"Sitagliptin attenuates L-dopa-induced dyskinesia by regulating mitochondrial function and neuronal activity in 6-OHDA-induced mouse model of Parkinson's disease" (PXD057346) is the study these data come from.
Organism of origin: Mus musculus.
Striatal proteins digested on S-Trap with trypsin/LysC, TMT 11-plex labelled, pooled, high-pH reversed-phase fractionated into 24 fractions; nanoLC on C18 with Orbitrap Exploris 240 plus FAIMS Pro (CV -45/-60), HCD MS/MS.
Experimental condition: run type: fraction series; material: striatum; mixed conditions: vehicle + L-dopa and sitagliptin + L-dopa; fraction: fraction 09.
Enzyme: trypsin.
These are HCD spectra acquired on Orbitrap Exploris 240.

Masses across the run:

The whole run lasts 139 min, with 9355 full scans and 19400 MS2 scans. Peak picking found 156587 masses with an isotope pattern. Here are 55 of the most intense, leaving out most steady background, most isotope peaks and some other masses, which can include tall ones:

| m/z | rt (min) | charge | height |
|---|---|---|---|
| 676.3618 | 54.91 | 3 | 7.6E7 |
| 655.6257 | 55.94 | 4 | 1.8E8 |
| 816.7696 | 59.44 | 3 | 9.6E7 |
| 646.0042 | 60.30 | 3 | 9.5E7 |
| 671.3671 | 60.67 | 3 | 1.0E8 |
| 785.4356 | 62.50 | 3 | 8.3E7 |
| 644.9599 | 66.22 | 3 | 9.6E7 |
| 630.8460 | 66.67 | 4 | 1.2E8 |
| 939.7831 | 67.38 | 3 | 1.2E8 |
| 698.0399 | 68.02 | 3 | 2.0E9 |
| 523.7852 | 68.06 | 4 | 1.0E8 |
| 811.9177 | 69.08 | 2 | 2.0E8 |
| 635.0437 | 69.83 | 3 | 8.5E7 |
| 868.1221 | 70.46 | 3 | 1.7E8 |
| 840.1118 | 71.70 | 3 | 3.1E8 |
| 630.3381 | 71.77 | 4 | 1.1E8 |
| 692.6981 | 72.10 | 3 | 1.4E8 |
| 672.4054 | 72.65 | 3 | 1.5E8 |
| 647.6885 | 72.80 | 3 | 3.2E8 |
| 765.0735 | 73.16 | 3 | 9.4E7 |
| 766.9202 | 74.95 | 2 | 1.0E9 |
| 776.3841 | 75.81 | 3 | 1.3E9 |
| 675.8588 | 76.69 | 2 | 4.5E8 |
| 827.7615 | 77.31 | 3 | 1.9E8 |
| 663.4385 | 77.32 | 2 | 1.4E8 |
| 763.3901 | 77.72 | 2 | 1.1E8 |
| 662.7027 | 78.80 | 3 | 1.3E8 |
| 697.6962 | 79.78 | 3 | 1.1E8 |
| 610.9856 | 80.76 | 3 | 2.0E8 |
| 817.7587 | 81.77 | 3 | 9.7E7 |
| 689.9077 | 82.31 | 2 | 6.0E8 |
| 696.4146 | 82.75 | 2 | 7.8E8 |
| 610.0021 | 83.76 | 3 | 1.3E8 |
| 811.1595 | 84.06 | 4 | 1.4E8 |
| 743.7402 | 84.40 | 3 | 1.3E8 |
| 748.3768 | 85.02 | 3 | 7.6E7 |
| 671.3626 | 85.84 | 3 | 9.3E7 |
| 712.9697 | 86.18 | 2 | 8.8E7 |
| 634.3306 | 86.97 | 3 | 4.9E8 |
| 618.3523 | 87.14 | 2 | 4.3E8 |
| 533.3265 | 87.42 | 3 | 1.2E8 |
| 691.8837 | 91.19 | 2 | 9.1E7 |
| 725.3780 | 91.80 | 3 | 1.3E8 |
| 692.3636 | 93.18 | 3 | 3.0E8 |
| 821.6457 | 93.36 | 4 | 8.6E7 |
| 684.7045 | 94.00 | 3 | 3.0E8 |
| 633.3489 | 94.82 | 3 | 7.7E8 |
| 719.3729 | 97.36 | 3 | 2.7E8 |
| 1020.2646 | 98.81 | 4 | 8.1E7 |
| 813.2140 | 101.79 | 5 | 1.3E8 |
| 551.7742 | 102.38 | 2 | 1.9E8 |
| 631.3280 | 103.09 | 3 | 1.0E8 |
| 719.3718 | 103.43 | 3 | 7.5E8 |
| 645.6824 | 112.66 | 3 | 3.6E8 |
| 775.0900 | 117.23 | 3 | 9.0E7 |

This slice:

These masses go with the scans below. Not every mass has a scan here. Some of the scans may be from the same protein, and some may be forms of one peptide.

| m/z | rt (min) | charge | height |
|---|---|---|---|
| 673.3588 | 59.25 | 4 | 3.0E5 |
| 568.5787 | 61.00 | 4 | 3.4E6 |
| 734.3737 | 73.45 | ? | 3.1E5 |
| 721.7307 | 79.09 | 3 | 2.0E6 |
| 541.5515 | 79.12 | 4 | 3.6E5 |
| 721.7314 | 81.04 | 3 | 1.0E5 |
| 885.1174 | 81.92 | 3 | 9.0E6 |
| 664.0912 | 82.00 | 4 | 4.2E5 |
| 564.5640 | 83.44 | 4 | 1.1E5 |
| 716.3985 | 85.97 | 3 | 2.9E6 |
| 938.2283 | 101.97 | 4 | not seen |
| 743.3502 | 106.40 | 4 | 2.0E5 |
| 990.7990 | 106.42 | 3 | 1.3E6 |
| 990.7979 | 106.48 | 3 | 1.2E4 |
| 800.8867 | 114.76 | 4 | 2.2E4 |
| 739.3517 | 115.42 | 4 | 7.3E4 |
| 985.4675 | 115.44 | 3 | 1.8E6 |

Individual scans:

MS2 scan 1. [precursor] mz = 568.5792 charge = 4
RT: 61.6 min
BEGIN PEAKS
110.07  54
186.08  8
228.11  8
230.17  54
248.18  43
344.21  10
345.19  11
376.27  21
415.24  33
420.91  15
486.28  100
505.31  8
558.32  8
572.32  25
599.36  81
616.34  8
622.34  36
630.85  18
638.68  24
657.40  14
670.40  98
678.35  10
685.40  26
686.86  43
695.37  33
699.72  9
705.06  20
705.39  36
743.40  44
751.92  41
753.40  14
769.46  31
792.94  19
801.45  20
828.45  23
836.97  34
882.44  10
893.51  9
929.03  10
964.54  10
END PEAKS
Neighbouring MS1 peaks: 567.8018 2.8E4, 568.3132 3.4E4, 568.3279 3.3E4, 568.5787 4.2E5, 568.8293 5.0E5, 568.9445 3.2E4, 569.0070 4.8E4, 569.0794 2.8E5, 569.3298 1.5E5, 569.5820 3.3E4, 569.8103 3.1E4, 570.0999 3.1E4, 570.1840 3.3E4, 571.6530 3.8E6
Annotated peaks: y1 +K(+229.16) (376.27) | y2 +E (505.31) | y8(2+) (630.85) | y8(3+) (420.91) | y9(2+) +E (695.37) | y10(2+) +L (751.92) | y11(2+) +V (801.45) | y12(2+) +A (836.97) | y12(3+) (558.32) | y13(2+) +I (893.51) | y14(2+) +A (929.03) | y15(2+) +A (964.54) | b1 +(+229.16)-N (344.21) | b2 +A (415.24) | b3 +A (486.28) | b4 +I (599.36) | b5 +A (670.40) | b6 +V (769.46) | y8-17(2+) (622.34) | y9-17(2+) (686.86) | y10-17(2+) (743.40) | y11-17(2+) (792.94) | y12-17(2+) (828.45) | tag ion (230.17)
Assignment: (+229.16)-NAAIAVLENTVREREK(+229.16) [0.99]
From: Coiled-coil domain-containing protein 92 (Ccdc92, Q8VDN4)

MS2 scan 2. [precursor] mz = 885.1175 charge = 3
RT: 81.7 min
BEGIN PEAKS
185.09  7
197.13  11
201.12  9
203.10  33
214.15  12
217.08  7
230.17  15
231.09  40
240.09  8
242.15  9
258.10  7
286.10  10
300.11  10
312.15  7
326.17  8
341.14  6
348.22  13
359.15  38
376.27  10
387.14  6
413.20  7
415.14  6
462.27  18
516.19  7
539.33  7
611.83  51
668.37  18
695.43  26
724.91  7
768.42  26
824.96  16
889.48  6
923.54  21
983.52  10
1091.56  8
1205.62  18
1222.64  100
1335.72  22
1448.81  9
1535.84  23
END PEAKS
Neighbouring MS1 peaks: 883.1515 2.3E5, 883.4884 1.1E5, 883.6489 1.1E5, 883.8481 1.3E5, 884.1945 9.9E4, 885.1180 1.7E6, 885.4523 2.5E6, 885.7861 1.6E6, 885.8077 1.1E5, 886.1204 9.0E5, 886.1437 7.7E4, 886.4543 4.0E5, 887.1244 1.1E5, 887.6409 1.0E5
Annotated peaks: y1 +K(+229.16) (376.27) | y2 +Y (539.33) | y3 +R (695.43) | y3(2+) (348.22) | y5 +ID (923.54) | y5(2+) (462.27) | y8 +PSD (1222.64) | y8(2+) (611.83) | y9 +L (1335.72) | y9(2+) (668.37) | y10 +L (1448.81) | y10(2+) (724.91) | y11 +S (1535.84) | y11(2+) (768.42) | y12(2+) +I (824.96) | y13(2+) +E (889.48) | y15(2+) +ST (983.52) | y17(2+) +TD (1091.56) | b2 +TE (231.09) | b3 +Q (359.15) | y8-17 (1205.62) | b3-18 (341.14) | a2 (203.10) | int(PS) (185.09) | int(IS) (201.12) | int(QL-28) (214.15) | int(TD) (217.08) | int(EQ-18) (240.09) | int(QL) (242.15) | int(EQ) (258.10) | int(PSD) (300.11) | int(LPSD) (413.20) | tag ion (230.17)
Assignment: TEQLTDSTEISLLPSDIDRYK(+229.16) [0.99]
From: Glycerol-3-phosphate dehydrogenase, mitochondrial (Gpd2, Q64521)

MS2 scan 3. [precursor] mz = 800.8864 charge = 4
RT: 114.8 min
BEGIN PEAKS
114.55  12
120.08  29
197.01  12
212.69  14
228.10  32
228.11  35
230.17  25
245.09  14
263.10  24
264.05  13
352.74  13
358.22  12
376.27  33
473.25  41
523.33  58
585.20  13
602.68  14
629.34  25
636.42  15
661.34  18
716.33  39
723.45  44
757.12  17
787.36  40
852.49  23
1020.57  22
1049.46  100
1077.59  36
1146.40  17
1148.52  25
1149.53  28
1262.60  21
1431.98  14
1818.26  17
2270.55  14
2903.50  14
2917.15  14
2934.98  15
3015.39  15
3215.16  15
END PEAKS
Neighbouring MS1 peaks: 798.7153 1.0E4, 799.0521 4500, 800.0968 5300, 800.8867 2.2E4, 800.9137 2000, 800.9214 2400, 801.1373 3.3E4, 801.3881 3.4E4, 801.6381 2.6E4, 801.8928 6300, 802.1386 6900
Annotated peaks: y1 +K(+229.16) (376.27) | y2 +F (523.33) | y3 +L (636.42) | y4 +S (723.45) | y5 +E (852.49) | y7 +PA (1020.57) | y8 +G (1077.59) | y10(2+) +PM(+15.99) (661.34) | b1 +(+229.16)-Q (358.22) | b2 +N(+0.98) (473.25) | b4 +QD (716.33) | b5 +A (787.36) | b7 +FD (1049.46) | b8 +V (1148.52) | y10-64(2+) (629.34) | int(PM(+15.99)) (245.09) | int(FD) (263.10) | imm. F (120.08) | tag ion (230.17) | b8 isotope (1149.53)
Assignment: (+229.16)-QN(+0.98)QDAFDVIITDSSDPM(+15.99)GPAESLFK(+229.16) [0.95]
From: Spermidine synthase (Srm, Q64674)

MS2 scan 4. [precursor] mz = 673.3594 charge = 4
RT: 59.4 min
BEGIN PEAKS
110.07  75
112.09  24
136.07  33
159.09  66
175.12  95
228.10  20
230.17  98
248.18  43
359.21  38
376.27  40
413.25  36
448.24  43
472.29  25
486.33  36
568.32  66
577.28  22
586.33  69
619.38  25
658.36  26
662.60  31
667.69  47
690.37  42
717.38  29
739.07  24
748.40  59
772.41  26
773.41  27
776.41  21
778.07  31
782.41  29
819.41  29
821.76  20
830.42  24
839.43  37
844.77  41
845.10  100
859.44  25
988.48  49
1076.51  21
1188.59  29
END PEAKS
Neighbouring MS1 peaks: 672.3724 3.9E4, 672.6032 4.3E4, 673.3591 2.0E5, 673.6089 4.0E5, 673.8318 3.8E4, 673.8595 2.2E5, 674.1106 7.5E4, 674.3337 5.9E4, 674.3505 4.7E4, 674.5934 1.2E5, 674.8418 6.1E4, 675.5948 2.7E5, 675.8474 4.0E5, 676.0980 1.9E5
Annotated peaks: y1 +R (175.12) | y4 +TAT (448.24) | y5 +E (577.28) | y6 +L (690.37) | y7 +E (819.41) | y9 +QE (1076.51) | y10(2+) +K(+229.16) (717.38) | y12(3+) +LR (568.32) | y17(3+) (778.07) | b1 +(+229.16)-E (359.21) | b2 +L (472.29) | b3 +N (586.33) | b4 +W (772.41) | b5 +S (859.44) | b6 +E (988.48) | b12(3+) (667.69) | b14(3+) +LE (748.40) | imm. R-17 (112.09) | imm. W (159.09) | tag ion (230.17)
Assignment: (+229.16)-ELNWSELRK(+229.16)QEELETATR [0.99]
From: Glycerol-3-phosphate dehydrogenase, mitochondrial (Gpd2, Q64521)

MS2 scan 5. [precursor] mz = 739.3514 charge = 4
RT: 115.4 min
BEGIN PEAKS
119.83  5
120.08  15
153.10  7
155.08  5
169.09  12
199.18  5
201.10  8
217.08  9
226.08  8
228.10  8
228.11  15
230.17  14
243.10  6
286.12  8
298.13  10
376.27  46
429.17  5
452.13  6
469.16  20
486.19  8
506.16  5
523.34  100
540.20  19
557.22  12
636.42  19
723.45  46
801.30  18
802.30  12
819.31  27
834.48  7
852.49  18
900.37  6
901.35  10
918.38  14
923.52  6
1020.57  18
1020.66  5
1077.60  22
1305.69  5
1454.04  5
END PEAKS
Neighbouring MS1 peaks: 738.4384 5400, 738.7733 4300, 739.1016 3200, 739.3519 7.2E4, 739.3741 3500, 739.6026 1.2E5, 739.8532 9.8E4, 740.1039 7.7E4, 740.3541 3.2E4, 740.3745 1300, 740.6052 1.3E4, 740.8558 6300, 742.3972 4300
Compared with scan 3, this peptide measures about 246.14 Da lighter. Recurring here: scan 3's y1, y2, y3, y4, y5, y7 and y8.
Annotated peaks: y1 +K(+229.16) (376.27) | y2 +F (523.34) | y3 +L (636.42) | y4 +S (723.45) | y5 +E (852.49) | y6 +A (923.52) | y7 +P (1020.57) | y8 +G (1077.60) | y10 +PM (1305.69) | b2 +QN (243.10) | b4 +QD (486.19) | b5 +A (557.22) | b7 +FD (819.31) | b8 +V (918.38) | y5-18 (834.48) | b2-17 (226.08) | b4-17 (469.16) | b5-17 (540.20) | b7-18 (801.30) | b8-18 (900.37) | b8-17 (901.35) | int(GP) (155.08) | int(PA) (169.09) | int(TD) (217.08) | int(PMG) (286.12) | int(PAE) (298.13) | int(NQDA) (429.17) | imm. F (120.08) | tag ion (230.17)
Assignment: QNQDAFDVIITDSSDPMGPAESLFK(+229.16) [0.99]
From: Spermidine synthase (Srm, Q64674)

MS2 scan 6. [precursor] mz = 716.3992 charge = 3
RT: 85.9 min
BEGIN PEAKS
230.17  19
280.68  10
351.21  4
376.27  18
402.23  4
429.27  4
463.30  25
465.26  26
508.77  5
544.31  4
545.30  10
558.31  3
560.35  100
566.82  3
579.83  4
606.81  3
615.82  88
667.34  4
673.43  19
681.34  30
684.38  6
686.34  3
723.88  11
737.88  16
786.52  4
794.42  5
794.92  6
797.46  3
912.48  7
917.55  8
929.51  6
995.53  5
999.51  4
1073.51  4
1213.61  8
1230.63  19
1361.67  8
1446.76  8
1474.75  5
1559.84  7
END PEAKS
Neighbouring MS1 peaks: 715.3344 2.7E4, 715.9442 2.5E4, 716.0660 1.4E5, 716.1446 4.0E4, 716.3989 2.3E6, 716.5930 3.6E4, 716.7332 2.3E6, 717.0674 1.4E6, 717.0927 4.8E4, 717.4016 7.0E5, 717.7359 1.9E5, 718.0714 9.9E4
Annotated peaks: y1 +K(+229.16) (376.27) | y2 +S (463.30) | y3 +P (560.35) | y3(2+) (280.68) | y4 +L (673.43) | y5 +L (786.52) | y6 +M (917.55) | b3 +(+229.16)-SLD (545.30) | b4(2+) +R (351.21) | b6 +LD (929.51) | b6(2+) (465.26) | b7(2+) +S (508.77) | b8(2+) +V (558.31) | b9 +D (1230.63) | b9(2+) (615.82) | b10 +M (1361.67) | b10(2+) (681.34) | b11 +L (1474.75) | b11(2+) (737.88) | b12(2+) +L (794.42) | b4-17 (684.38) | b5-17 (797.46) | b6-17 (912.48) | b7-17 (999.51) | b9-17 (1213.61) | b9-18(2+) (606.81) | a11 (1446.76) | tag ion (230.17) | b12(2+) isotope (794.92)
Assignment: (+229.16)-SLDRLDSVDMLLPSK(+229.16) [0.99]
From: Disks large-associated protein 4 (Dlgap4, B1AZP2)

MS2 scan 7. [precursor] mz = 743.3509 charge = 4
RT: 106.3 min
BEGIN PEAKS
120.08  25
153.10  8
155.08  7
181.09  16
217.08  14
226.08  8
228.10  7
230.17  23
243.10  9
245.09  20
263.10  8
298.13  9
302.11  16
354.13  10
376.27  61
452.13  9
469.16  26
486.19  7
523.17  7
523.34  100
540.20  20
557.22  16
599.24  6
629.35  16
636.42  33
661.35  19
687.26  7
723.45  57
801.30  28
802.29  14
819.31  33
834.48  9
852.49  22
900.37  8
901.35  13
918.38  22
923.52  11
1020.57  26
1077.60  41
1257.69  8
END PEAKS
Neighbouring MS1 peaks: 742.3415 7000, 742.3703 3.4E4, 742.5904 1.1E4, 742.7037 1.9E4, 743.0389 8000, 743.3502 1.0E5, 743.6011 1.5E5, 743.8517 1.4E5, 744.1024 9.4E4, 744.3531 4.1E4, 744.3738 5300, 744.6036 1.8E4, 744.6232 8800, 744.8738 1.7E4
Against scan 5, the neutral mass is about 16.00 Da heavier. Recurring here: that scan's y1, y2, y3, y4, y5, y6, y7 and y8.
Annotated peaks: y1 +K(+229.16) (376.27) | y2 +F (523.34) | y3 +L (636.42) | y4 +S (723.45) | y5 +E (852.49) | y6 +A (923.52) | y7 +P (1020.57) | y8 +G (1077.60) | y10(2+) +PM(+15.99) (661.35) | b2 +QN (243.10) | b4 +QD (486.19) | b5 +A (557.22) | b7 +FD (819.31) | b8 +V (918.38) | y5-18 (834.48) | y10-64 (1257.69) | y10-64(2+) (629.35) | b2-17 (226.08) | b3-17 (354.13) | b4-17 (469.16) | b5-17 (540.20) | b6-17 (687.26) | b7-18 (801.30) | b7-17 (802.29) | b8-18 (900.37) | b8-17 (901.35) | int(GP) (155.08) | int(TD) (217.08) | int(PM(+15.99)) (245.09) | int(FD) (263.10) | int(PAE) (298.13) | int(PM(+15.99)G) (302.11) | int(PM(+15.99)GPAE) (599.24) | imm. F (120.08) | tag ion (230.17)
Assignment: QNQDAFDVIITDSSDPM(+15.99)GPAESLFK(+229.16) [0.95]
From: Spermidine synthase (Srm, Q64674)

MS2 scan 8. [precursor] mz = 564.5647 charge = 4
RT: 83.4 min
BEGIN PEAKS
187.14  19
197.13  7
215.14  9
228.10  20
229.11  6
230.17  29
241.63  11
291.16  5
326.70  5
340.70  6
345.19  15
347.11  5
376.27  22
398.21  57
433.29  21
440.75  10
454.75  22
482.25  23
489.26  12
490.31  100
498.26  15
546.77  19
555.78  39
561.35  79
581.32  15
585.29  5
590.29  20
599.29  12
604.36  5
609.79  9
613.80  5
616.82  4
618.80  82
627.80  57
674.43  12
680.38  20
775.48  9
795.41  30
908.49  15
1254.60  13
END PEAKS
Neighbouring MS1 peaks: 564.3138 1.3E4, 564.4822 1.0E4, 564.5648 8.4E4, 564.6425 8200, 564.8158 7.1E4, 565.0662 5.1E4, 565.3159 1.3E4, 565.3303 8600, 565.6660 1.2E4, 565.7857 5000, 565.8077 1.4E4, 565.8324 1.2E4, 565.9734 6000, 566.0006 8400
Annotated peaks: y1 +K(+229.16) (376.27) | y2 +G (433.29) | y3 +G (490.31) | y4 +A (561.35) | y5 +I (674.43) | y6 +T (775.48) | b1 +(+229.16)-N(+0.98) (345.19) | b2 +H (482.25) | b2(2+) (241.63) | b3 +V (581.32) | b3(2+) (291.16) | b4 +V (680.38) | b4(2+) (340.70) | b5 +D (795.41) | b5(2+) (398.21) | b6 +I (908.49) | b6(2+) (454.75) | b7(2+) +S (498.26) | b8(2+) +D (555.78) | b9(2+) +S (599.29) | b10 +G (1254.60) | b10(2+) (627.80) | b7-18(2+) (489.26) | b8-18(2+) (546.77) | b9-18(2+) (590.29) | b10-18(2+) (618.80) | int(IT-28) (187.14) | int(IT-18) (197.13) | int(IT) (215.14) | int(DI) (229.11) | int(SDSG) (347.11) | tag ion (230.17)
Assignment: (+229.16)-N(+0.98)HVVDISDSGLITIAGGK(+229.16) [0.99]
From: Glycerol-3-phosphate dehydrogenase, mitochondrial (Gpd2, Q64521)

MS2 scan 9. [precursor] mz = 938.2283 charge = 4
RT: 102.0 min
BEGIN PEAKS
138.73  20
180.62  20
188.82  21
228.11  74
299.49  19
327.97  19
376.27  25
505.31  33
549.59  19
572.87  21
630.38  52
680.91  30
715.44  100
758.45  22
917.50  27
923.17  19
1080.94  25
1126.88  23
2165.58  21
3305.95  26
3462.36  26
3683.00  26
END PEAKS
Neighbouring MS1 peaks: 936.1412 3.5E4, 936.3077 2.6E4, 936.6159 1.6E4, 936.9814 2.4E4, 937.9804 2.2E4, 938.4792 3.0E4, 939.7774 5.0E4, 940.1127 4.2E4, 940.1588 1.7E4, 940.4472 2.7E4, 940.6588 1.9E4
Annotated peaks: -
Assignment: no confident match

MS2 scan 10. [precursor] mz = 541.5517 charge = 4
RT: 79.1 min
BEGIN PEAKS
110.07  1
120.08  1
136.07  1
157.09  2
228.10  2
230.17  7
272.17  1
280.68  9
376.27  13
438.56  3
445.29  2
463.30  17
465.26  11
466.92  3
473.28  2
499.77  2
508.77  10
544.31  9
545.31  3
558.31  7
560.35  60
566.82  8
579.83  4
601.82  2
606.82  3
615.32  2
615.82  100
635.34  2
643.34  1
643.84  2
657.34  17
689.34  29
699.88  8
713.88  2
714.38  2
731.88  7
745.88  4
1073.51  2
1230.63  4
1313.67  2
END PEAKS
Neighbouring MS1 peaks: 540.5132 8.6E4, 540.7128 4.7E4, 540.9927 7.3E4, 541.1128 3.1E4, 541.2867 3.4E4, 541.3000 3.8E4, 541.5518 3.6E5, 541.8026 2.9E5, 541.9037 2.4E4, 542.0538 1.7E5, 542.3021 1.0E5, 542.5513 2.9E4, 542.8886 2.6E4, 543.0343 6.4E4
Relative to scan 6, the neutral mass is about 16.00 Da heavier. Shared peaks include that scan's b7(2+), b8(2+), b9, b9(2+), y1, y2, y3 and y3(2+). Moved by the same mass, divided by the ion's charge: that scan's b10(2+) to 689.34, b11(2+) to 745.88.
Annotated peaks: y1 +K(+229.16) (376.27) | y2 +S (463.30) | y3 +P (560.35) | y3(2+) (280.68) | b3 +(+229.16)-SLD (545.31) | b6(2+) +RLD (465.26) | b7(2+) +S (508.77) | b8(2+) +V (558.31) | b9 +D (1230.63) | b9(2+) (615.82) | b10(2+) +M(+15.99) (689.34) | b11(2+) +L (745.88) | y2-18 (445.29) | y3-17(2+) (272.17) | b7-18(2+) (499.77) | b9-18(2+) (606.82) | b10-64 (1313.67) | tag ion (230.17)
Assignment: (+229.16)-SLDRLDSVDM(+15.99)LLPSK(+229.16) [0.99]
From: Disks large-associated protein 4 (Dlgap4, B1AZP2)

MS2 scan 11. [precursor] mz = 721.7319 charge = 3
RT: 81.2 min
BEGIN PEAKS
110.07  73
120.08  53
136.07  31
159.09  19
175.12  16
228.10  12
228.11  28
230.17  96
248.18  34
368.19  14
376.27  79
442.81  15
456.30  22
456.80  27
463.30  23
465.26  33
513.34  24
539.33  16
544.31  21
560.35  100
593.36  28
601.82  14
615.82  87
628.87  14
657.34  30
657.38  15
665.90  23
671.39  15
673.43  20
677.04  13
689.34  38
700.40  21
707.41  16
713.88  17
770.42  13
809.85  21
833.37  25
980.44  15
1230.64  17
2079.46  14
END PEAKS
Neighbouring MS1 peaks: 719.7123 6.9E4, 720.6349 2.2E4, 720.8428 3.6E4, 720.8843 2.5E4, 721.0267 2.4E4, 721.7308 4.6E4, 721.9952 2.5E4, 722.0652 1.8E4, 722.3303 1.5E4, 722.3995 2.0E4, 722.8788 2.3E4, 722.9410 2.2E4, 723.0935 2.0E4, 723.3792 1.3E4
Same neutral mass as scan 10, in a different charge state, but 2 min later. The peaks in common include that scan's b6(2+), b9, b9(2+), b10(2+), y1, y2 and y3.
Annotated peaks: y1 +K(+229.16) (376.27) | y2 +S (463.30) | y3 +P (560.35) | y4 +L (673.43) | b6(2+) (465.26) | b9 +SVD (1230.64) | b9(2+) (615.82) | b10(2+) +M(+15.99) (689.34) | p-64(3+) (700.40) | tag ion (230.17)
Assignment: (+229.16)-SLDRLDSVDM(+15.99)LLPSK(+229.16) [0.99]
From: Disks large-associated protein 4 (Dlgap4, B1AZP2)

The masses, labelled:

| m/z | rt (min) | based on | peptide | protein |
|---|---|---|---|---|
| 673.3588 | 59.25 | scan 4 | (+229.16)-ELNWSELRK(+229.16)QEELETATR | Gpd2 |
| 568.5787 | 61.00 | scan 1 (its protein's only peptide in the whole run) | (+229.16)-NAAIAVLENTVREREK(+229.16) | Ccdc92 (rests on one peptide) |
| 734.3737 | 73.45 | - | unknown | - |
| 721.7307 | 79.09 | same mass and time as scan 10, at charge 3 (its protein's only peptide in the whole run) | (+229.16)-SLDRLDSVDM(+15.99)LLPSK(+229.16) | Dlgap4 (rests on one peptide) |
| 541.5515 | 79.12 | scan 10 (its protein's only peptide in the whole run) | (+229.16)-SLDRLDSVDM(+15.99)LLPSK(+229.16) | Dlgap4 (rests on one peptide) |
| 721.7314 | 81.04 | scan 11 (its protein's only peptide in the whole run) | (+229.16)-SLDRLDSVDM(+15.99)LLPSK(+229.16) | Dlgap4 (rests on one peptide) |
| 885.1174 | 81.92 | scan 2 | TEQLTDSTEISLLPSDIDRYK(+229.16) | Gpd2 |
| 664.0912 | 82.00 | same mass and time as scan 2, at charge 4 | TEQLTDSTEISLLPSDIDRYK(+229.16) | Gpd2 |
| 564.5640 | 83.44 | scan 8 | (+229.16)-N(+0.98)HVVDISDSGLITIAGGK(+229.16) | Gpd2 |
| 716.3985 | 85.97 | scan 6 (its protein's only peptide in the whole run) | (+229.16)-SLDRLDSVDMLLPSK(+229.16) | Dlgap4 (rests on one peptide) |
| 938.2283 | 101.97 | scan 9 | unknown | - |
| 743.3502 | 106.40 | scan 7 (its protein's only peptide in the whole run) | QNQDAFDVIITDSSDPM(+15.99)GPAESLFK(+229.16) | Srm (rests on one peptide) |
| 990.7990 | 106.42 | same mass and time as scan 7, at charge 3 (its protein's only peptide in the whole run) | QNQDAFDVIITDSSDPM(+15.99)GPAESLFK(+229.16) | Srm (rests on one peptide) |
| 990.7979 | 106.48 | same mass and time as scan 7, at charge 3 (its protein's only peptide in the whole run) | QNQDAFDVIITDSSDPM(+15.99)GPAESLFK(+229.16) | Srm (rests on one peptide) |
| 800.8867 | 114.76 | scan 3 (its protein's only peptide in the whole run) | (+229.16)-QN(+0.98)QDAFDVIITDSSDPM(+15.99)GPAESLFK(+229.16) | Srm (rests on one peptide) |
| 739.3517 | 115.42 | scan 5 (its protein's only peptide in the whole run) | QNQDAFDVIITDSSDPMGPAESLFK(+229.16) | Srm (rests on one peptide) |
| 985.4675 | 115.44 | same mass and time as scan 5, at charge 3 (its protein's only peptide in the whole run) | QNQDAFDVIITDSSDPMGPAESLFK(+229.16) | Srm (rests on one peptide) |

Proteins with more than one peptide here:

- Scans 2, 4 and 8: 3 peptides of Glycerol-3-phosphate dehydrogenase, mitochondrial (Gpd2, Q64521). These scans cover residues 419-436, 580-597 and 609-629 of its 727 residues.